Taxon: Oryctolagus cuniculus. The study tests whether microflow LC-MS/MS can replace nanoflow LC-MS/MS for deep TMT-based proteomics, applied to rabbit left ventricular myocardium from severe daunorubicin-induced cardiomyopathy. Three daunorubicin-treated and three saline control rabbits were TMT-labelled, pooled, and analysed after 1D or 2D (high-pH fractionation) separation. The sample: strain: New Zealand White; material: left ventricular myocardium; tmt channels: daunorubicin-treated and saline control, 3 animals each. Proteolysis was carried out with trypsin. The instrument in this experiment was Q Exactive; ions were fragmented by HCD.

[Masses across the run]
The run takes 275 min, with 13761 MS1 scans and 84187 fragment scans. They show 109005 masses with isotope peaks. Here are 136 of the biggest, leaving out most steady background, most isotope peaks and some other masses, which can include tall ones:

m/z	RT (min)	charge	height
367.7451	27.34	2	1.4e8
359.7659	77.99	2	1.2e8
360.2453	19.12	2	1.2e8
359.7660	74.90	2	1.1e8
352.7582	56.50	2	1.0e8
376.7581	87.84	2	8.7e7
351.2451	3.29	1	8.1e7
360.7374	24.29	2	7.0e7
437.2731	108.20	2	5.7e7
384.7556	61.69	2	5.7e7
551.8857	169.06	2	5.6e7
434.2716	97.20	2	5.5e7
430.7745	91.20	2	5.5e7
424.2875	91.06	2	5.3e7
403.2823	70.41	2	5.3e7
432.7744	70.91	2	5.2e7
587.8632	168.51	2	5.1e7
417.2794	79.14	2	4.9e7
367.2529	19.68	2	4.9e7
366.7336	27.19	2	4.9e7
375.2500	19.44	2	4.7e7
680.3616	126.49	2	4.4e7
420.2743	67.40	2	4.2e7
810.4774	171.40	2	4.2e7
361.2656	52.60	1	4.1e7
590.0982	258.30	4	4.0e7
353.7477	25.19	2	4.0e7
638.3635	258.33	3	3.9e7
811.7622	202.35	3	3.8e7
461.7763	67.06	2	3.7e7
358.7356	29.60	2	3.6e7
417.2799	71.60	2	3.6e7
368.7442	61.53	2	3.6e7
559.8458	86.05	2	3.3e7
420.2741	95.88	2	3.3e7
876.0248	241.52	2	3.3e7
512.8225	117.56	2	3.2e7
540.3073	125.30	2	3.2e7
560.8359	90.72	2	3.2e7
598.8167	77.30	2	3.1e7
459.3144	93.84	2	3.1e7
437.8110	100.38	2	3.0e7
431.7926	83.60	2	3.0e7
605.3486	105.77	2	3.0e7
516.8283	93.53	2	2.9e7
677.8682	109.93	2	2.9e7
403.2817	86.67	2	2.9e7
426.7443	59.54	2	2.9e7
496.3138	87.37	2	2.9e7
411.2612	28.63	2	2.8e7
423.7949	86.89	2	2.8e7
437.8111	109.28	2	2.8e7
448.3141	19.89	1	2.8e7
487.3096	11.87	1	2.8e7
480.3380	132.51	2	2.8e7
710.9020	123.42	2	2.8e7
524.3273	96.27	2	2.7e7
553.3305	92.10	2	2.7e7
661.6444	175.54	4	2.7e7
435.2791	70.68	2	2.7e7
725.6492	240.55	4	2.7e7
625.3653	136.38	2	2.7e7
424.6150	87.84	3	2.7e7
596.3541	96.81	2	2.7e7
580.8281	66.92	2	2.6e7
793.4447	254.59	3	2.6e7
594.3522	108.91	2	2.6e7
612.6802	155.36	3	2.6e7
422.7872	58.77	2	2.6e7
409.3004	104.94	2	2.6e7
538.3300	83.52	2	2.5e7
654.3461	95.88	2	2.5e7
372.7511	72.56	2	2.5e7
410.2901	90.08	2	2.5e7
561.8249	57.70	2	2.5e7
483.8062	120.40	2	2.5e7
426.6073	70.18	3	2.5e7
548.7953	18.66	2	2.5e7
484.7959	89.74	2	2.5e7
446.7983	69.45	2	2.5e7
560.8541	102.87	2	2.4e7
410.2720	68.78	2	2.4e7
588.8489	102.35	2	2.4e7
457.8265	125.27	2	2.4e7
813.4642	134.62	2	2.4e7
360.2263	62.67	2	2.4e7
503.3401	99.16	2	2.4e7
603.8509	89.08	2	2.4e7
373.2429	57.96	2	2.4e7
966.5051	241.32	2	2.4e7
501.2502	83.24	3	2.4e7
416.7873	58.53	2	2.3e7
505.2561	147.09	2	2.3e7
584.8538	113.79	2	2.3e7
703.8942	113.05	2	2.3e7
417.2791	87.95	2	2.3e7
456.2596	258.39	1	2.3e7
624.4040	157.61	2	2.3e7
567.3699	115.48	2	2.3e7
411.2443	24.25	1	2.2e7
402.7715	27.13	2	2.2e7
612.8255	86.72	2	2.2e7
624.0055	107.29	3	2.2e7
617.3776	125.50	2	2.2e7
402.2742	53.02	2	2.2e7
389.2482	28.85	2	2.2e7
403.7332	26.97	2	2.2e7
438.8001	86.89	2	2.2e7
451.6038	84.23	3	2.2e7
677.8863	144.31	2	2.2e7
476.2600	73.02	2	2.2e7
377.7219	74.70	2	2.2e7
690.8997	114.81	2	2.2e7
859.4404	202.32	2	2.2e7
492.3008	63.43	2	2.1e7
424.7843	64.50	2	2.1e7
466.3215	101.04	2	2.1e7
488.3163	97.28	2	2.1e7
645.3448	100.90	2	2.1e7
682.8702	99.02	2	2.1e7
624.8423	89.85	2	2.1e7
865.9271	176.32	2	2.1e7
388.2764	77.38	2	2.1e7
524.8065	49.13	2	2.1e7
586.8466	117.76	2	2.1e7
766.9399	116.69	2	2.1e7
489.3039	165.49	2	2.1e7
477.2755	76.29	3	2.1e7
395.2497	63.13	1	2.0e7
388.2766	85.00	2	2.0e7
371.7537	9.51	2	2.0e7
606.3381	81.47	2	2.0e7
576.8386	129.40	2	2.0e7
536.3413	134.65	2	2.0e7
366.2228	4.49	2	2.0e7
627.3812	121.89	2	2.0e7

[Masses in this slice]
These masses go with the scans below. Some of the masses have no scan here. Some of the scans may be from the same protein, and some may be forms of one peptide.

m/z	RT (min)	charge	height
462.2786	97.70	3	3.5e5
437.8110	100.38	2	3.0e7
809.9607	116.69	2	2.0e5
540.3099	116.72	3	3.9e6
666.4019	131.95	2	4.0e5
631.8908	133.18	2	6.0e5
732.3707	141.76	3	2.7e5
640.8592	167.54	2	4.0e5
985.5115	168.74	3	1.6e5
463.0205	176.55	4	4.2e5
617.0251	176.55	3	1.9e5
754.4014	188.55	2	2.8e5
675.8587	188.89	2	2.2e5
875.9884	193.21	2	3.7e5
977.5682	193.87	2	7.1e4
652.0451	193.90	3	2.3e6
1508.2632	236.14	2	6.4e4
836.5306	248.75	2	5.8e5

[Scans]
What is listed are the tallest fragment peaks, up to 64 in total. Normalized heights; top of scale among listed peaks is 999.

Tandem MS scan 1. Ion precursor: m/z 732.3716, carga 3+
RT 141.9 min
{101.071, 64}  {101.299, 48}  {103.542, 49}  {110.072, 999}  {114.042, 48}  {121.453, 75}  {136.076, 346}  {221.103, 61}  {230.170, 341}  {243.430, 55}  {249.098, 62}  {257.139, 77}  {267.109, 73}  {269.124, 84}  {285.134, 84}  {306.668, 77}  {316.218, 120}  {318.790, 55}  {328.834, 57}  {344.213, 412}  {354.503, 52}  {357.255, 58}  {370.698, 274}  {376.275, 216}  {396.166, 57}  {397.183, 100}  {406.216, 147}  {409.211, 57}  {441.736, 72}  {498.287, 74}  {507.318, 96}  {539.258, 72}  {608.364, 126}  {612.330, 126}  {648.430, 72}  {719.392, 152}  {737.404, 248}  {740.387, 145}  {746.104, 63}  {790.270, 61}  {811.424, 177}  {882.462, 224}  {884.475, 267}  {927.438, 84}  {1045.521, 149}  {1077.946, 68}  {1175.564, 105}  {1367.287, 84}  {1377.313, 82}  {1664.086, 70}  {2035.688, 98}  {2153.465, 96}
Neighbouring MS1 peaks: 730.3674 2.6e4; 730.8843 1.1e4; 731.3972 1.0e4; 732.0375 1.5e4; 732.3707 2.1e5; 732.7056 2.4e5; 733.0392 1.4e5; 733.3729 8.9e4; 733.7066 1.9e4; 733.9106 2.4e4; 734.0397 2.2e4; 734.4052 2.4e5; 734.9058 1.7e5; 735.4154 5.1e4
Top hit: [TMT6plex]-NPGNQAAYEHFETMK[TMT6plex] - very strong, 99%
Peaks accounted for:
{101.071, 64} [Q immonium]  {101.299, 48} [n/a]  {103.542, 49} [n/a]  {110.072, 999} [H immonium]  {114.042, 48} [n/a]  {121.453, 75} [n/a]  {136.076, 346} [Y immonium]  {221.103, 61} [n/a]  {230.170, 341} [cleaved tag]  {243.430, 55} [n/a]  {249.098, 62} [int EH-H2O]  {257.139, 77} [int HF-CO]  {267.109, 73} [int EH]  {269.124, 84} [int PGN]  {285.134, 84} [int HF]  {306.668, 77} [n/a]  {316.218, 120} [a1+]  {318.790, 55} [n/a]  {328.834, 57} [n/a]  {344.213, 412} [b1+]  {354.503, 52} [n/a]  {357.255, 58} [n/a]  {370.698, 274} [n/a]  {376.275, 216} [y1+]  {396.166, 57} [n/a]  {397.183, 100} [int PGNQ]  {406.216, 147} [n/a]  {409.211, 57} [n/a]  {441.736, 72} [n/a]  {498.287, 74} [b3+]  {507.318, 96} [y2+]  {539.258, 72} [int PGNQAA]  {608.364, 126} [y3+]  {612.330, 126} [b4+]  {648.430, 72} [n/a]  {719.392, 152} [y4-H2O+]  {737.404, 248} [y4+]  {740.387, 145} [b5+]  {746.104, 63} [n/a]  {790.270, 61} [n/a]  {811.424, 177} [b6+]  {882.462, 224} [b7+]  {884.475, 267} [y5+]  {927.438, 84} [n/a]  {1045.521, 149} [b8+]  {1077.946, 68} [n/a]  {1175.564, 105} [n/a]  {1367.287, 84} [n/a]  {1377.313, 82} [n/a]  {1664.086, 70} [n/a]  {2035.688, 98} [n/a]  {2153.465, 96} [n/a]

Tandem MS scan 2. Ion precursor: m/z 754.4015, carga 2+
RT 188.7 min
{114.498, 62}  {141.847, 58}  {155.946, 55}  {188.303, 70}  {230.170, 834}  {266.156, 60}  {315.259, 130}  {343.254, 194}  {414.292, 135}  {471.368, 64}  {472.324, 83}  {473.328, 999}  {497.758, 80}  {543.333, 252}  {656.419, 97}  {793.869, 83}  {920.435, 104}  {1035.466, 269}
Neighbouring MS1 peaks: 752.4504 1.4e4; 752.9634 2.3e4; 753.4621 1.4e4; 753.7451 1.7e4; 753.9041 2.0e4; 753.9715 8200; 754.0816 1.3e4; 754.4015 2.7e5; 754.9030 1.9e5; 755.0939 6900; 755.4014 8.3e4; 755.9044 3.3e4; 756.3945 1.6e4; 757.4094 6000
Top hit: [TMT6plex]-IAELC[Methylthio]DDPK[TMT6plex] - very strong, 99%
Peaks accounted for:
{114.498, 62} [n/a]  {141.847, 58} [n/a]  {155.946, 55} [n/a]  {188.303, 70} [n/a]  {230.170, 834} [cleaved tag]  {266.156, 60} [n/a]  {315.259, 130} [a1+]  {343.254, 194} [b1+]  {414.292, 135} [b2+]  {471.368, 64} [n/a]  {472.324, 83} [n/a]  {473.328, 999} [y2+]  {497.758, 80} [n/a]  {543.333, 252} [b3+]  {656.419, 97} [b4+]  {793.869, 83} [n/a]  {920.435, 104} [b6+]  {1035.466, 269} [b7+]

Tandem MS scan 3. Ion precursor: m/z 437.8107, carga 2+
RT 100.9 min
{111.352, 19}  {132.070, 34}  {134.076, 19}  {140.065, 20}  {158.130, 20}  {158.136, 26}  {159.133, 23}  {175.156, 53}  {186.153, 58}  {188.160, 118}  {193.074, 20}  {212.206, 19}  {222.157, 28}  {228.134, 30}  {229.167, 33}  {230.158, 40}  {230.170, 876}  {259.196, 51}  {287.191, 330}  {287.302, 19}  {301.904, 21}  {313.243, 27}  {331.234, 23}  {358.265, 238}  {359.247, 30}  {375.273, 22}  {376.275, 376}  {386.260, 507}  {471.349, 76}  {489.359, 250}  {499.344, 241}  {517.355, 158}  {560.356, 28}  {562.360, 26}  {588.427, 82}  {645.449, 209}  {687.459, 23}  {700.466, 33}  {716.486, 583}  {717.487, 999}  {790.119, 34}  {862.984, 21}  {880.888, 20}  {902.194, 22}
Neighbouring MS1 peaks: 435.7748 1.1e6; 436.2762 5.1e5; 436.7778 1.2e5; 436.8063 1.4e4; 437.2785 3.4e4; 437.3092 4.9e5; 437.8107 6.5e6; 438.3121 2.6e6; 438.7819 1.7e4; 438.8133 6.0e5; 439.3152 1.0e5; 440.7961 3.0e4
Top hit: none found

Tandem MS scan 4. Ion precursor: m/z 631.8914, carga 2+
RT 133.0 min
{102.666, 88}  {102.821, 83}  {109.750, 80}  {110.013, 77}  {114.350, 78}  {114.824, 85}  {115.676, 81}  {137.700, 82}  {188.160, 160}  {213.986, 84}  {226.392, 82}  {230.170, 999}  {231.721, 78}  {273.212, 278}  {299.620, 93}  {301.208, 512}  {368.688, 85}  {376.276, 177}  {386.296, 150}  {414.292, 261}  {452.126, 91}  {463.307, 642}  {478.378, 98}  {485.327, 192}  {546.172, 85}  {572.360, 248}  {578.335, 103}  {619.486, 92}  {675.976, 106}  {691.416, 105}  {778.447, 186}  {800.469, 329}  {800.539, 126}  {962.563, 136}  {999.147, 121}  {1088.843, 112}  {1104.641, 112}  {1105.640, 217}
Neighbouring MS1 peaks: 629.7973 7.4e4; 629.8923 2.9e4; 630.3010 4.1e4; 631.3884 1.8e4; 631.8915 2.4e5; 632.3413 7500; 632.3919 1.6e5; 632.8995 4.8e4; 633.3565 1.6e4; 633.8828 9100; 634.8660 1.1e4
Top hit: [TMT6plex]-ALASIDSK[TMT6plex] - very strong, 99%
Peaks accounted for:
{102.666, 88} [n/a]  {102.821, 83} [n/a]  {109.750, 80} [n/a]  {110.013, 77} [n/a]  {114.350, 78} [n/a]  {114.824, 85} [n/a]  {115.676, 81} [n/a]  {137.700, 82} [n/a]  {188.160, 160} [n/a]  {213.986, 84} [n/a]  {226.392, 82} [n/a]  {230.170, 999} [cleaved tag]  {231.721, 78} [n/a]  {273.212, 278} [a1+]  {299.620, 93} [n/a]  {301.208, 512} [b1+]  {368.688, 85} [n/a]  {376.276, 177} [y1+]  {386.296, 150} [a2+]  {414.292, 261} [b2+]  {452.126, 91} [n/a]  {463.307, 642} [y2+]  {478.378, 98} [n/a]  {485.327, 192} [b3+]  {546.172, 85} [n/a]  {572.360, 248} [b4+]  {578.335, 103} [y3+]  {619.486, 92} [n/a]  {675.976, 106} [n/a]  {691.416, 105} [y4+]  {778.447, 186} [y5+]  {800.469, 329} [b6+]  {800.539, 126} [n/a]  {962.563, 136} [y7+]  {999.147, 121} [n/a]  {1088.843, 112} [n/a]  {1104.641, 112} [n/a]  {1105.640, 217} [n/a]

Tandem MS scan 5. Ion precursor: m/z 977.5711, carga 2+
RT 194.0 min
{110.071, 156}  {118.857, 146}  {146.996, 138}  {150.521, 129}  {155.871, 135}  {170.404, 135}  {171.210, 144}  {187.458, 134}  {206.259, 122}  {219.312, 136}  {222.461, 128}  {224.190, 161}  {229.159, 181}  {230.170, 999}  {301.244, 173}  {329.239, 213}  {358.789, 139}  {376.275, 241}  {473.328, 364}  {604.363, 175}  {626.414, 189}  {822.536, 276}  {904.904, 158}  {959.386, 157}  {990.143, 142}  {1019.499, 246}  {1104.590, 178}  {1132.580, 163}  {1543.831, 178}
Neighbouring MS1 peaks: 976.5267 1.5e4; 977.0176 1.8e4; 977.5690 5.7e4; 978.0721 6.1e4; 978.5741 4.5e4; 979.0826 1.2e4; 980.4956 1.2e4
Top hit: [TMT6plex]-VFQADNDLPVHLK[TMT6plex] - strong, 90%
Peaks accounted for:
{110.071, 156} [H immonium]  {118.857, 146} [n/a]  {146.996, 138} [n/a]  {150.521, 129} [n/a]  {155.871, 135} [n/a]  {170.404, 135} [n/a]  {171.210, 144} [n/a]  {187.458, 134} [n/a]  {206.259, 122} [n/a]  {219.312, 136} [n/a]  {222.461, 128} [n/a]  {224.190, 161} [n/a]  {229.159, 181} [n/a]  {230.170, 999} [cleaved tag]  {301.244, 173} [a1+]  {329.239, 213} [b1+]  {358.789, 139} [n/a]  {376.275, 241} [y1+]  {473.328, 364} [n/a]  {604.363, 175} [b3+]  {626.414, 189} [y3+]  {822.536, 276} [y5+]  {904.904, 158} [n/a]  {959.386, 157} [n/a]  {990.143, 142} [n/a]  {1019.499, 246} [b7+]  {1104.590, 178} [a8+]  {1132.580, 163} [b8+]  {1543.831, 178} [n/a]

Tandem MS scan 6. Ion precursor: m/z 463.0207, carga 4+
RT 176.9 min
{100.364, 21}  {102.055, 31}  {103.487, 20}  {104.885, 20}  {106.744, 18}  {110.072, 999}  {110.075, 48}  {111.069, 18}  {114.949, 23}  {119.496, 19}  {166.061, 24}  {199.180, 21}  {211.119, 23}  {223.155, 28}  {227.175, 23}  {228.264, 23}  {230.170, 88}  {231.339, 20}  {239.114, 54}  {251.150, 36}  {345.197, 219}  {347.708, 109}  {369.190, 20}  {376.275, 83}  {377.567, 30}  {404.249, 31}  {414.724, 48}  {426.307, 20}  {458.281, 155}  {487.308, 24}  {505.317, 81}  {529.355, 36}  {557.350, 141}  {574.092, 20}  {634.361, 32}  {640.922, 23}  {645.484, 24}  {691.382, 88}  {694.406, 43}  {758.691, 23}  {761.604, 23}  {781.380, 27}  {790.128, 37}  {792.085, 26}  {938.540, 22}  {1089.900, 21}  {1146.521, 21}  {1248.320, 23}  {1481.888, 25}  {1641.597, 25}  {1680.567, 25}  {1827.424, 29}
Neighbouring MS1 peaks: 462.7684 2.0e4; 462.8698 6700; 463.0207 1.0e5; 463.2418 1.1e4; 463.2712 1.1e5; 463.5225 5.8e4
Top hit: [TMT6plex]-N[Deamidated]LVHIITHGEEK[TMT6plex] - very strong, 99%
Peaks accounted for:
{100.364, 21} [n/a]  {102.055, 31} [E immonium]  {103.487, 20} [n/a]  {104.885, 20} [n/a]  {106.744, 18} [n/a]  {110.072, 999} [H immonium]  {110.075, 48} [n/a]  {111.069, 18} [n/a]  {114.949, 23} [n/a]  {119.496, 19} [n/a]  {166.061, 24} [n/a]  {199.180, 21} [int II-CO]  {211.119, 23} [int TH-CO]  {223.155, 28} [int HI-CO]  {227.175, 23} [int II]  {228.264, 23} [n/a]  {230.170, 88} [cleaved tag]  {231.339, 20} [n/a]  {239.114, 54} [int TH]  {251.150, 36} [int HI]  {345.197, 219} [b1+]  {347.708, 109} [b4++]  {369.190, 20} [n/a]  {376.275, 83} [y1+]  {377.567, 30} [n/a]  {404.249, 31} [b5++]  {414.724, 48} [y5++]  {426.307, 20} [n/a]  {458.281, 155} [b2+]  {487.308, 24} [y2-H2O+]  {505.317, 81} [y2+]  {529.355, 36} [a3+]  {557.350, 141} [b3+]  {574.092, 20} [n/a]  {634.361, 32} [y3+]  {640.922, 23} [n/a]  {645.484, 24} [n/a]  {691.382, 88} [y4+]  {694.406, 43} [b4+]  {758.691, 23} [n/a]  {761.604, 23} [n/a]  {781.380, 27} [n/a]  {790.128, 37} [n/a]  {792.085, 26} [n/a]  {938.540, 22} [n/a]  {1089.900, 21} [n/a]  {1146.521, 21} [n/a]  {1248.320, 23} [n/a]  {1481.888, 25} [n/a]  {1641.597, 25} [n/a]  {1680.567, 25} [n/a]  {1827.424, 29} [n/a]

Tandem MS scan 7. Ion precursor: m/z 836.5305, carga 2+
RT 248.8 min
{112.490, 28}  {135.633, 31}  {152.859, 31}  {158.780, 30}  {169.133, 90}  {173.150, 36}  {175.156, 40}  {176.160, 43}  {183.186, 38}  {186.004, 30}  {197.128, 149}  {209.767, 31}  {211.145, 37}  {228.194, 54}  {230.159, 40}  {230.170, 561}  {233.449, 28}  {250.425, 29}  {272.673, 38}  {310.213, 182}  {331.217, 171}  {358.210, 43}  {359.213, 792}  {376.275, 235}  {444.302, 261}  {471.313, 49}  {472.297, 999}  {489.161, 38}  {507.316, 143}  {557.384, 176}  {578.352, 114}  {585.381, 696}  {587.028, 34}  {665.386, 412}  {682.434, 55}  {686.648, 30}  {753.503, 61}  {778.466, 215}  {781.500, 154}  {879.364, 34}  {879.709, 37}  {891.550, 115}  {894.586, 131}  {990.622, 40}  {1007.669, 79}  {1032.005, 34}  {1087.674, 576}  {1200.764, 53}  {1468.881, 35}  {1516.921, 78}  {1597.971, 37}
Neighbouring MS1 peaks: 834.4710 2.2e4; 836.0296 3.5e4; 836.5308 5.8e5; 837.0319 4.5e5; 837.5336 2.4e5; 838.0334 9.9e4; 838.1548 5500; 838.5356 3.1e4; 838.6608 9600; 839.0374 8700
Top hit: [TMT6plex]-ELLPVLISAMK[TMT6plex] - very strong, 99%
Peaks accounted for:
{112.490, 28} [n/a]  {135.633, 31} [n/a]  {152.859, 31} [n/a]  {158.780, 30} [n/a]  {169.133, 90} [int PV-CO]  {173.150, 36} [n/a]  {175.156, 40} [n/a]  {176.160, 43} [n/a]  {183.186, 38} [n/a]  {186.004, 30} [n/a]  {197.128, 149} [int PV]  {209.767, 31} [n/a]  {211.145, 37} [int LP]  {228.194, 54} [n/a]  {230.159, 40} [n/a]  {230.170, 561} [cleaved tag]  {233.449, 28} [n/a]  {250.425, 29} [n/a]  {272.673, 38} [n/a]  {310.213, 182} [int LPV]  {331.217, 171} [a1+]  {358.210, 43} [n/a]  {359.213, 792} [b1+]  {376.275, 235} [y1+]  {444.302, 261} [a2+]  {471.313, 49} [n/a]  {472.297, 999} [b2+]  {489.161, 38} [n/a]  {507.316, 143} [y2+]  {557.384, 176} [a3+]  {578.352, 114} [y3+]  {585.381, 696} [b3+]  {587.028, 34} [n/a]  {665.386, 412} [y4+]  {682.434, 55} [b4+]  {686.648, 30} [n/a]  {753.503, 61} [a5+]  {778.466, 215} [y5+]  {781.500, 154} [b5+]  {879.364, 34} [n/a]  {879.709, 37} [n/a]  {891.550, 115} [y6+]  {894.586, 131} [b6+]  {990.622, 40} [y7+]  {1007.669, 79} [b7+]  {1032.005, 34} [n/a]  {1087.674, 576} [y8+]  {1200.764, 53} [y9+]  {1468.881, 35} [n/a]  {1516.921, 78} [n/a]  {1597.971, 37} [n/a]

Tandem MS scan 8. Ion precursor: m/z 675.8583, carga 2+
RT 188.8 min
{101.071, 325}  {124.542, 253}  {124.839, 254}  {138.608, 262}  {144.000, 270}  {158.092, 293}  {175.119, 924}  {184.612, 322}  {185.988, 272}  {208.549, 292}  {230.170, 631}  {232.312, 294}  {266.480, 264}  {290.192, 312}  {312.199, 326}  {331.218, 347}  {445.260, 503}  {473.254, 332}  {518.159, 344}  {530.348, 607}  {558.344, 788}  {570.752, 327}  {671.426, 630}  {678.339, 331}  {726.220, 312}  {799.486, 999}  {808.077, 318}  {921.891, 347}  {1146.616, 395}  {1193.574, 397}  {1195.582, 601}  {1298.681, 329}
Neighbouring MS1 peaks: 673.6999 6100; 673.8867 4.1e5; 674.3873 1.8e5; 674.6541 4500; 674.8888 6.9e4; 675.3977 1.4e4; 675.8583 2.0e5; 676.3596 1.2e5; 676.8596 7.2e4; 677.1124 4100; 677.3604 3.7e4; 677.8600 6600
Top hit: [TMT6plex]-TNLLQVC[Methylthio]ER - very strong, 99%
Peaks accounted for:
{101.071, 325} [Q immonium]  {124.542, 253} [n/a]  {124.839, 254} [n/a]  {138.608, 262} [n/a]  {144.000, 270} [n/a]  {158.092, 293} [y1-NH3+]  {175.119, 924} [y1+]  {184.612, 322} [n/a]  {185.988, 272} [n/a]  {208.549, 292} [n/a]  {230.170, 631} [cleaved tag]  {232.312, 294} [n/a]  {266.480, 264} [n/a]  {290.192, 312} [n/a]  {312.199, 326} [n/a]  {331.218, 347} [b1+]  {445.260, 503} [b2+]  {473.254, 332} [n/a]  {518.159, 344} [n/a]  {530.348, 607} [a3+]  {558.344, 788} [b3+]  {570.752, 327} [n/a]  {671.426, 630} [b4+]  {678.339, 331} [n/a]  {726.220, 312} [n/a]  {799.486, 999} [b5+]  {808.077, 318} [n/a]  {921.891, 347} [n/a]  {1146.616, 395} [n/a]  {1193.574, 397} [n/a]  {1195.582, 601} [n/a]  {1298.681, 329} [n/a]

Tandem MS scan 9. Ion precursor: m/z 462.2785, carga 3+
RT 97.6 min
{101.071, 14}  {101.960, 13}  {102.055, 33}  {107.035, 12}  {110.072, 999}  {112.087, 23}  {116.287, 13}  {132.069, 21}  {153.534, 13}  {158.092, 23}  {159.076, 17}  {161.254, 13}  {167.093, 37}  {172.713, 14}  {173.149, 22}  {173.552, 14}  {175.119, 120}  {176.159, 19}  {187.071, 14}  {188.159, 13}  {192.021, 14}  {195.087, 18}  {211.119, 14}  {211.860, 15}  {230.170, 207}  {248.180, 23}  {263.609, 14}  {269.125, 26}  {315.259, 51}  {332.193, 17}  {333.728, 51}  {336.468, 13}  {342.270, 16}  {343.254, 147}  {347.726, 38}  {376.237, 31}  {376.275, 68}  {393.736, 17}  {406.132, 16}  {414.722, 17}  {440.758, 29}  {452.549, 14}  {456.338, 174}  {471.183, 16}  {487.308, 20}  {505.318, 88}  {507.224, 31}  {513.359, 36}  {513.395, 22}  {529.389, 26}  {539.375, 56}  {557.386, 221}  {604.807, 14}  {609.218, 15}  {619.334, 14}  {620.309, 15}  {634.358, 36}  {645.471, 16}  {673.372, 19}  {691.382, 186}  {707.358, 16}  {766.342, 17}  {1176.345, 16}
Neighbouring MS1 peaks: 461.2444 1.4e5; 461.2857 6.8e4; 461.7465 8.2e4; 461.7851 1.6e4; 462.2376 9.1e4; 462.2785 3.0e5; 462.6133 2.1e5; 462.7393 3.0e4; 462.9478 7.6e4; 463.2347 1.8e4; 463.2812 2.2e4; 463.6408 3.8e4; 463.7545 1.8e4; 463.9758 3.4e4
Against scan 6, this peptide measures about 464.24 Da lighter. Recurring here: that scan's y1+, y2+, y3+, y4+ and y5++.
Top hit: [TMT6plex]-IITHGEEK[TMT6plex] - very strong, 99%
Peaks accounted for:
{101.071, 14} [n/a]  {101.960, 13} [n/a]  {102.055, 33} [E immonium]  {107.035, 12} [n/a]  {110.072, 999} [H immonium]  {112.087, 23} [n/a]  {116.287, 13} [n/a]  {132.069, 21} [n/a]  {153.534, 13} [n/a]  {158.092, 23} [n/a]  {159.076, 17} [int GE-CO]  {161.254, 13} [n/a]  {167.093, 37} [int HG-CO]  {172.713, 14} [n/a]  {173.149, 22} [n/a]  {173.552, 14} [n/a]  {175.119, 120} [n/a]  {176.159, 19} [n/a]  {187.071, 14} [int GE]  {188.159, 13} [n/a]  {192.021, 14} [n/a]  {195.087, 18} [int HG]  {211.119, 14} [n/a]  {211.860, 15} [n/a]  {230.170, 207} [cleaved tag]  {248.180, 23} [n/a]  {263.609, 14} [n/a]  {269.125, 26} [n/a]  {315.259, 51} [a1+]  {332.193, 17} [n/a]  {333.728, 51} [n/a]  {336.468, 13} [n/a]  {342.270, 16} [n/a]  {343.254, 147} [b1+]  {347.726, 38} [b4++]  {376.237, 31} [b5++]  {376.275, 68} [y1+]  {393.736, 17} [n/a]  {406.132, 16} [n/a]  {414.722, 17} [y5++]  {440.758, 29} [b6++]  {452.549, 14} [n/a]  {456.338, 174} [b2+]  {471.183, 16} [n/a]  {487.308, 20} [y2-H2O+]  {505.318, 88} [y2+]  {507.224, 31} [n/a]  {513.359, 36} [n/a]  {513.395, 22} [n/a]  {529.389, 26} [a3+]  {539.375, 56} [b3-H2O+]  {557.386, 221} [b3+]  {604.807, 14} [n/a]  {609.218, 15} [n/a]  {619.334, 14} [n/a]  {620.309, 15} [n/a]  {634.358, 36} [y3+]  {645.471, 16} [n/a]  {673.372, 19} [y4-H2O+]  {691.382, 186} [y4+]  {707.358, 16} [n/a]  {766.342, 17} [n/a]  {1176.345, 16} [n/a]

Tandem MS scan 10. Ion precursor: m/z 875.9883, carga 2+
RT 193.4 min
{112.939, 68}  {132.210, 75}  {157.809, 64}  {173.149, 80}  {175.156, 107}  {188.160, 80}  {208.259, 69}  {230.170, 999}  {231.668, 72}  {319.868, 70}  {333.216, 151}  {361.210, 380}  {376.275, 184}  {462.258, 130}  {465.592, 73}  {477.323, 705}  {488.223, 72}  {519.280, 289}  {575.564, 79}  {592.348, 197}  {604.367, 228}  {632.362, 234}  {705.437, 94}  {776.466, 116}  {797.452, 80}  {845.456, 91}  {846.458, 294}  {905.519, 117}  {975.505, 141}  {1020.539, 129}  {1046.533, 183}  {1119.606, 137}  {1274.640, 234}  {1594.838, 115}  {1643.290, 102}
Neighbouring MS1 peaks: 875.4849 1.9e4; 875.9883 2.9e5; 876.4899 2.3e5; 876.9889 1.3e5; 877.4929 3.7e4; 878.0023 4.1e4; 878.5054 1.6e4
Top hit: [TMT6plex]-MTGLVDEAIDTK[TMT6plex] - very strong, 99%
Peaks accounted for:
{112.939, 68} [n/a]  {132.210, 75} [n/a]  {157.809, 64} [n/a]  {173.149, 80} [n/a]  {175.156, 107} [n/a]  {188.160, 80} [n/a]  {208.259, 69} [n/a]  {230.170, 999} [cleaved tag]  {231.668, 72} [n/a]  {319.868, 70} [n/a]  {333.216, 151} [a1+]  {361.210, 380} [b1+]  {376.275, 184} [y1+]  {462.258, 130} [b2+]  {465.592, 73} [n/a]  {477.323, 705} [y2+]  {488.223, 72} [n/a]  {519.280, 289} [b3+]  {575.564, 79} [n/a]  {592.348, 197} [y3+]  {604.367, 228} [a4+]  {632.362, 234} [b4+]  {705.437, 94} [y4+]  {776.466, 116} [y5+]  {797.452, 80} [n/a]  {845.456, 91} [n/a]  {846.458, 294} [b6+]  {905.519, 117} [y6+]  {975.505, 141} [b7+]  {1020.539, 129} [y7+]  {1046.533, 183} [b8+]  {1119.606, 137} [y8+]  {1274.640, 234} [b10+]  {1594.838, 115} [n/a]  {1643.290, 102} [n/a]

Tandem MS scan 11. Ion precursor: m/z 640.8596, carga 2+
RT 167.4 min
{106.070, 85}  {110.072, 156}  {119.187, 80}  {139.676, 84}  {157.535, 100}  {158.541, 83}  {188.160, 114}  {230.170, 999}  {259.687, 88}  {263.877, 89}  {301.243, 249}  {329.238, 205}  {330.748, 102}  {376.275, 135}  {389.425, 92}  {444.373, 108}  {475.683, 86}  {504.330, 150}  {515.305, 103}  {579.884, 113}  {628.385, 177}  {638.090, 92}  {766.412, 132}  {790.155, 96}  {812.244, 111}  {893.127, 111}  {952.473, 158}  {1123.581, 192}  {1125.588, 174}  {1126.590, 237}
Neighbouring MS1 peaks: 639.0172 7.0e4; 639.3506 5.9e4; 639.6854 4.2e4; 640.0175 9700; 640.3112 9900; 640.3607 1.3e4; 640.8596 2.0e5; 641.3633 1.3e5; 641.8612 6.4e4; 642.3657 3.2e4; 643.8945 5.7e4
Top hit: [TMT6plex]-VGELC[Methylthio]AGK[TMT6plex] - very strong, 98%
Peaks accounted for:
{106.070, 85} [n/a]  {110.072, 156} [n/a]  {119.187, 80} [n/a]  {139.676, 84} [n/a]  {157.535, 100} [n/a]  {158.541, 83} [n/a]  {188.160, 114} [n/a]  {230.170, 999} [cleaved tag]  {259.687, 88} [n/a]  {263.877, 89} [n/a]  {301.243, 249} [a1+]  {329.238, 205} [b1+]  {330.748, 102} [n/a]  {376.275, 135} [y1+]  {389.425, 92} [n/a]  {444.373, 108} [n/a]  {475.683, 86} [n/a]  {504.330, 150} [y3+]  {515.305, 103} [b3+]  {579.884, 113} [n/a]  {628.385, 177} [b4+]  {638.090, 92} [n/a]  {766.412, 132} [y5+]  {790.155, 96} [n/a]  {812.244, 111} [n/a]  {893.127, 111} [n/a]  {952.473, 158} [y7+]  {1123.581, 192} [n/a]  {1125.588, 174} [n/a]  {1126.590, 237} [n/a]

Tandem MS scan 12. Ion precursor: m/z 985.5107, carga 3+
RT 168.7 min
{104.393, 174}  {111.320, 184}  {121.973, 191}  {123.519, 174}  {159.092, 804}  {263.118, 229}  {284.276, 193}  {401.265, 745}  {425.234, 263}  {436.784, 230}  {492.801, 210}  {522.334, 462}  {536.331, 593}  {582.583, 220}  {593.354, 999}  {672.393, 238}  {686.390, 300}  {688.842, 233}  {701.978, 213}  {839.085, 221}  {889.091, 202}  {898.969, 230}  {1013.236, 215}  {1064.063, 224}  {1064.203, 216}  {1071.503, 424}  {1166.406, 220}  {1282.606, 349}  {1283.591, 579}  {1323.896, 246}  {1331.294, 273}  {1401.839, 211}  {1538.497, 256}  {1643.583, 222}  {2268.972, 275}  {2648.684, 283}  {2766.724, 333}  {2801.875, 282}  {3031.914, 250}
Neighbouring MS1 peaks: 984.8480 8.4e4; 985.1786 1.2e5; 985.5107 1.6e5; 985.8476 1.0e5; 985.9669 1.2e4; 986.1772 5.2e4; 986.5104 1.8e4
Top hit: [TMT6plex]-K[TMT6plex]VDAAQNWLADPN[Deamidated]GGPEGEEQIR isolated at M+1 - strong, 90%
Peaks accounted for:
{104.393, 174} [n/a]  {111.320, 184} [n/a]  {121.973, 191} [n/a]  {123.519, 174} [n/a]  {159.092, 804} [W immonium]  {263.118, 229} [n/a]  {284.276, 193} [n/a]  {401.265, 745} [b3++]  {425.234, 263} [n/a]  {436.784, 230} [b4++]  {492.801, 210} [n/a]  {522.334, 462} [n/a]  {536.331, 593} [b6++]  {582.583, 220} [n/a]  {593.354, 999} [b7++]  {672.393, 238} [n/a]  {686.390, 300} [b8++]  {688.842, 233} [n/a]  {701.978, 213} [n/a]  {839.085, 221} [n/a]  {889.091, 202} [n/a]  {898.969, 230} [n/a]  {1013.236, 215} [n/a]  {1064.063, 224} [n/a]  {1064.203, 216} [n/a]  {1071.503, 424} [y10+]  {1166.406, 220} [n/a]  {1282.606, 349} [n/a]  {1283.591, 579} [y12+]  {1323.896, 246} [n/a]  {1331.294, 273} [n/a]  {1401.839, 211} [n/a]  {1538.497, 256} [n/a]  {1643.583, 222} [n/a]  {2268.972, 275} [n/a]  {2648.684, 283} [n/a]  {2766.724, 333} [n/a]  {2801.875, 282} [n/a]  {3031.914, 250} [n/a]

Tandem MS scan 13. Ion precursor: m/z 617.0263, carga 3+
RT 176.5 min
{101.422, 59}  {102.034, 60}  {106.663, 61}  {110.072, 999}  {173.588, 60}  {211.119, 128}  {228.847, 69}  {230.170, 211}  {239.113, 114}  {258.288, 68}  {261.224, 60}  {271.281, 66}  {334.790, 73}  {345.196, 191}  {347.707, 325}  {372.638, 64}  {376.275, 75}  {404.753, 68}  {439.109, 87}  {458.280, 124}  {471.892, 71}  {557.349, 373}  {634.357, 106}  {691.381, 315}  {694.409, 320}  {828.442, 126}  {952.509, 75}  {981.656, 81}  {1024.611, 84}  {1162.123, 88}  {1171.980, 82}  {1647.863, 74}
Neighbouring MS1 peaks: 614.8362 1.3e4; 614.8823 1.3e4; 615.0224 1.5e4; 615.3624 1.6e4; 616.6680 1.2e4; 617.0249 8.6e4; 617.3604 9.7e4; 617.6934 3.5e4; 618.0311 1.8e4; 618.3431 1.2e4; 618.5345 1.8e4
Same neutral mass as scan 6, in a different charge state and at about the same time. The peaks in common include that scan's b1+, b2+, b3+, b4+, b4++, y1+, y3+ and y4+.
Top hit: [TMT6plex]-N[Deamidated]LVHIITHGEEK[TMT6plex] - very strong, 99%
Peaks accounted for:
{101.422, 59} [n/a]  {102.034, 60} [n/a]  {106.663, 61} [n/a]  {110.072, 999} [H immonium]  {173.588, 60} [n/a]  {211.119, 128} [int TH-CO]  {228.847, 69} [n/a]  {230.170, 211} [cleaved tag]  {239.113, 114} [int TH]  {258.288, 68} [n/a]  {261.224, 60} [n/a]  {271.281, 66} [n/a]  {334.790, 73} [n/a]  {345.196, 191} [b1+]  {347.707, 325} [b4++]  {372.638, 64} [n/a]  {376.275, 75} [y1+]  {404.753, 68} [n/a]  {439.109, 87} [n/a]  {458.280, 124} [b2+]  {471.892, 71} [n/a]  {557.349, 373} [b3+]  {634.357, 106} [y3+]  {691.381, 315} [y4+]  {694.409, 320} [b4+]  {828.442, 126} [y5+]  {952.509, 75} [n/a]  {981.656, 81} [n/a]  {1024.611, 84} [n/a]  {1162.123, 88} [n/a]  {1171.980, 82} [n/a]  {1647.863, 74} [n/a]

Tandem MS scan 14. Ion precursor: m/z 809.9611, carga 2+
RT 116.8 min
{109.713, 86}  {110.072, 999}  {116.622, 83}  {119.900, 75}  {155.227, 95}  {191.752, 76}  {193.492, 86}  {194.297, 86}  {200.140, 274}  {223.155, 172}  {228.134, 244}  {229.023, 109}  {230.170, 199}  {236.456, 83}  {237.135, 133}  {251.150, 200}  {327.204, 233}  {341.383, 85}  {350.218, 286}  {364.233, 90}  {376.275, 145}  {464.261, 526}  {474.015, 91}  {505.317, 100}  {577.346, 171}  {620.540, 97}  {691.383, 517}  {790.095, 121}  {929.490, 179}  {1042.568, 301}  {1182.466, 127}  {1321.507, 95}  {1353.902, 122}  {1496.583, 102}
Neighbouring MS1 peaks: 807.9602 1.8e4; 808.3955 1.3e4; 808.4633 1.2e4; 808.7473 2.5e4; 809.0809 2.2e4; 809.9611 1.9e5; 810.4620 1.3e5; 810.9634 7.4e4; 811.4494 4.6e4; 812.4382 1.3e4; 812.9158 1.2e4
Relative to scan 6, this peptide measures about 230.15 Da lighter. The peaks in common include scan 6's y1+, y2+ and y4+. Shifted by that mass: scan 6's b2+ to 228.134, b3+ to 327.204, b4+ to 464.261.
Top hit: NLVHIITHGEEK[TMT6plex] - very strong, 99%
Peaks accounted for:
{109.713, 86} [n/a]  {110.072, 999} [H immonium]  {116.622, 83} [n/a]  {119.900, 75} [n/a]  {155.227, 95} [n/a]  {191.752, 76} [n/a]  {193.492, 86} [n/a]  {194.297, 86} [n/a]  {200.140, 274} [a2+]  {223.155, 172} [int HI-CO]  {228.134, 244} [b2+]  {229.023, 109} [n/a]  {230.170, 199} [cleaved tag]  {236.456, 83} [n/a]  {237.135, 133} [int VH]  {251.150, 200} [int HI]  {327.204, 233} [b3+]  {341.383, 85} [n/a]  {350.218, 286} [int LVH]  {364.233, 90} [int HII]  {376.275, 145} [y1+]  {464.261, 526} [b4+]  {474.015, 91} [n/a]  {505.317, 100} [y2+]  {577.346, 171} [b5+]  {620.540, 97} [n/a]  {691.383, 517} [y4+]  {790.095, 121} [n/a]  {929.490, 179} [y6+]  {1042.568, 301} [y7+]  {1182.466, 127} [n/a]  {1321.507, 95} [n/a]  {1353.902, 122} [n/a]  {1496.583, 102} [n/a]

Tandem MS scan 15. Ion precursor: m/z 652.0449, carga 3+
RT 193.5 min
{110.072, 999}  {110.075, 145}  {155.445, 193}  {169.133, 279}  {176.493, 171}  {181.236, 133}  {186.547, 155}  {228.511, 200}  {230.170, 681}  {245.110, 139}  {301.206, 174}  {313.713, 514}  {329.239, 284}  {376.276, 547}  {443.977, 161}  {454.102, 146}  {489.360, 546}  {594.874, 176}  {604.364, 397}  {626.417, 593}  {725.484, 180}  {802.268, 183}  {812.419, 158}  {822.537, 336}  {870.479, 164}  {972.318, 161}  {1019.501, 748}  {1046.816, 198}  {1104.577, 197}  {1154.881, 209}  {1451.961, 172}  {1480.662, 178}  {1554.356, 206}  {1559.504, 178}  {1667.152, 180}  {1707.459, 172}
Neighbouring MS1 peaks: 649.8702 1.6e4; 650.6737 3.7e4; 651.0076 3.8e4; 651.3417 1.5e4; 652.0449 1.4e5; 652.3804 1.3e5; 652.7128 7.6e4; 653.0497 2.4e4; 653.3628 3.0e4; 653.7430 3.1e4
The same neutral mass as scan 5, at another charge and at about the same time. The peaks in common include scan 5's b1+, b3+, b7+, y1+, y3+ and y5+.
Top hit: [TMT6plex]-VFQADNDLPVHLK[TMT6plex] - very strong, 99%
Peaks accounted for:
{110.072, 999} [H immonium]  {110.075, 145} [n/a]  {155.445, 193} [n/a]  {169.133, 279} [n/a]  {176.493, 171} [n/a]  {181.236, 133} [n/a]  {186.547, 155} [n/a]  {228.511, 200} [n/a]  {230.170, 681} [cleaved tag]  {245.110, 139} [n/a]  {301.206, 174} [n/a]  {313.713, 514} [y3++]  {329.239, 284} [b1+]  {376.276, 547} [y1+]  {443.977, 161} [n/a]  {454.102, 146} [n/a]  {489.360, 546} [y2+]  {594.874, 176} [n/a]  {604.364, 397} [b3+]  {626.417, 593} [y3+]  {725.484, 180} [y4+]  {802.268, 183} [n/a]  {812.419, 158} [n/a]  {822.537, 336} [y5+]  {870.479, 164} [n/a]  {972.318, 161} [n/a]  {1019.501, 748} [b7+]  {1046.816, 198} [n/a]  {1104.577, 197} [n/a]  {1154.881, 209} [n/a]  {1451.961, 172} [n/a]  {1480.662, 178} [n/a]  {1554.356, 206} [n/a]  {1559.504, 178} [n/a]  {1667.152, 180} [n/a]  {1707.459, 172} [n/a]

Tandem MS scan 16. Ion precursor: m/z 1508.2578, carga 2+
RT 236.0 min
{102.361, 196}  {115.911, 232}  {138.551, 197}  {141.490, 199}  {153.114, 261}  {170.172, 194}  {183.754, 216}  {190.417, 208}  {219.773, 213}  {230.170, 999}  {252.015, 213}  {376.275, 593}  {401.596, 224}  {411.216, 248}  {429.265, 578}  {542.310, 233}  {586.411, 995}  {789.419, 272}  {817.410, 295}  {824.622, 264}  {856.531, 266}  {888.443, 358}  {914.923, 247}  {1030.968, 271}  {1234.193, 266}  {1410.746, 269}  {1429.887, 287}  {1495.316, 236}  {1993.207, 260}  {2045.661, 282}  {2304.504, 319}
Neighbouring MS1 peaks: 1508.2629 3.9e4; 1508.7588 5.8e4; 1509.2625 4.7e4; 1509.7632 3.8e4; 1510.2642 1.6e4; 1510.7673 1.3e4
Top hit: [TMT6plex]-AQMQEAMTQEVSDVFSDTTTPIK[TMT6plex] - weak, 60%
Peaks accounted for:
{102.361, 196} [n/a]  {115.911, 232} [n/a]  {138.551, 197} [n/a]  {141.490, 199} [n/a]  {153.114, 261} [n/a]  {170.172, 194} [n/a]  {183.754, 216} [n/a]  {190.417, 208} [n/a]  {219.773, 213} [n/a]  {230.170, 999} [cleaved tag]  {252.015, 213} [n/a]  {376.275, 593} [y1+]  {401.596, 224} [n/a]  {411.216, 248} [n/a]  {429.265, 578} [b2+]  {542.310, 233} [n/a]  {586.411, 995} [y3+]  {789.419, 272} [n/a]  {817.410, 295} [b5+]  {824.622, 264} [n/a]  {856.531, 266} [n/a]  {888.443, 358} [b6+]  {914.923, 247} [n/a]  {1030.968, 271} [n/a]  {1234.193, 266} [n/a]  {1410.746, 269} [n/a]  {1429.887, 287} [n/a]  {1495.316, 236} [n/a]  {1993.207, 260} [n/a]  {2045.661, 282} [n/a]  {2304.504, 319} [n/a]

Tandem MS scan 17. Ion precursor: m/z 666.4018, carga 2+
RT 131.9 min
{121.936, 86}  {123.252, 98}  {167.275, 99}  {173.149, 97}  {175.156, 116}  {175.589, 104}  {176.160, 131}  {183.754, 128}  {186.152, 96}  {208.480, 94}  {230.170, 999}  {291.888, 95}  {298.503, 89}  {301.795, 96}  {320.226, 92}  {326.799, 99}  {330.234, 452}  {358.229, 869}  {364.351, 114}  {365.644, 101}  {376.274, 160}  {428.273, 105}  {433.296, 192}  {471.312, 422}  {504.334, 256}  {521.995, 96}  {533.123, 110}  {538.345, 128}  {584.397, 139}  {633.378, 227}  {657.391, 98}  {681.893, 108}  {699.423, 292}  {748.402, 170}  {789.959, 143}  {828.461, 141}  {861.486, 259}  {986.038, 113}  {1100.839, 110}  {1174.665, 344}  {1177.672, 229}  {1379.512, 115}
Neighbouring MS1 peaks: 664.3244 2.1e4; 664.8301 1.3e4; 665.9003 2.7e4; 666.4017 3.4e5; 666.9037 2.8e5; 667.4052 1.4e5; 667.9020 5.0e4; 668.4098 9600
Top hit: [TMT6plex]-QILDEAGK[TMT6plex] - very strong, 99%
Peaks accounted for:
{121.936, 86} [n/a]  {123.252, 98} [n/a]  {167.275, 99} [n/a]  {173.149, 97} [n/a]  {175.156, 116} [n/a]  {175.589, 104} [n/a]  {176.160, 131} [n/a]  {183.754, 128} [n/a]  {186.152, 96} [n/a]  {208.480, 94} [n/a]  {230.170, 999} [cleaved tag]  {291.888, 95} [n/a]  {298.503, 89} [n/a]  {301.795, 96} [n/a]  {320.226, 92} [n/a]  {326.799, 99} [n/a]  {330.234, 452} [a1+]  {358.229, 869} [b1+]  {364.351, 114} [n/a]  {365.644, 101} [n/a]  {376.274, 160} [y1+]  {428.273, 105} [n/a]  {433.296, 192} [y2+]  {471.312, 422} [b2+]  {504.334, 256} [y3+]  {521.995, 96} [n/a]  {533.123, 110} [n/a]  {538.345, 128} [n/a]  {584.397, 139} [b3+]  {633.378, 227} [y4+]  {657.391, 98} [precursor-H2O++]  {681.893, 108} [n/a]  {699.423, 292} [b4+]  {748.402, 170} [y5+]  {789.959, 143} [n/a]  {828.461, 141} [b5+]  {861.486, 259} [y6+]  {986.038, 113} [n/a]  {1100.839, 110} [n/a]  {1174.665, 344} [n/a]  {1177.672, 229} [n/a]  {1379.512, 115} [n/a]

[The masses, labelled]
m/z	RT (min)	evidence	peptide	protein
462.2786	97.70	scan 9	[TMT6plex]-IITHGEEK[TMT6plex]	MYL2
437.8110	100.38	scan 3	unknown	-
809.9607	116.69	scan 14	NLVHIITHGEEK[TMT6plex]	MYL2
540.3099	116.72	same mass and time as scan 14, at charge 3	NLVHIITHGEEK[TMT6plex]	MYL2
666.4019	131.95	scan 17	[TMT6plex]-QILDEAGK[TMT6plex]	VCL
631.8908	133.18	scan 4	[TMT6plex]-ALASIDSK[TMT6plex]	VCL
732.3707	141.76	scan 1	[TMT6plex]-NPGNQAAYEHFETMK[TMT6plex]	VCL
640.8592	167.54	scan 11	[TMT6plex]-VGELC[Methylthio]AGK[TMT6plex]	VCL
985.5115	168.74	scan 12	[TMT6plex]-K[TMT6plex]VDAAQNWLADPN[Deamidated]GGPEGEEQIR isolated at M+1	VCL
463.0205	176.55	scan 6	[TMT6plex]-N[Deamidated]LVHIITHGEEK[TMT6plex]	MYL2
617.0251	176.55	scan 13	[TMT6plex]-N[Deamidated]LVHIITHGEEK[TMT6plex]	MYL2
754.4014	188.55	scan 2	[TMT6plex]-IAELC[Methylthio]DDPK[TMT6plex]	VCL
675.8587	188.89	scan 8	[TMT6plex]-TNLLQVC[Methylthio]ER	VCL
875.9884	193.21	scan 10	[TMT6plex]-MTGLVDEAIDTK[TMT6plex]	VCL
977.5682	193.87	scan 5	[TMT6plex]-VFQADNDLPVHLK[TMT6plex]	COX7A1
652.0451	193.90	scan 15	[TMT6plex]-VFQADNDLPVHLK[TMT6plex]	COX7A1
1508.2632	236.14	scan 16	[TMT6plex]-AQMQEAMTQEVSDVFSDTTTPIK[TMT6plex] (uncertain)	VCL, if the peptide is right
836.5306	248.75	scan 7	[TMT6plex]-ELLPVLISAMK[TMT6plex]	VCL

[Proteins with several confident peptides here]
- Scans 1, 2, 4, 7, 8, 10, 11, 12 and 17: 9 peptides of Vinculin (VCL, A0A5F9D1N8). These scans cover residues 288-298, 357-364, 389-404, 475-497, 506-514, 773-787, 797-808 and 1135-1143 of its 1241 residues. Scan 16 may belong here too.
- Scans 6, 9, 13 and 14: 2 peptides of Myosin regulatory light chain 2, ventricular/cardiac muscle isoform (MYL2, Q7M2V4). These scans cover residues 154-165 of its 165 residues.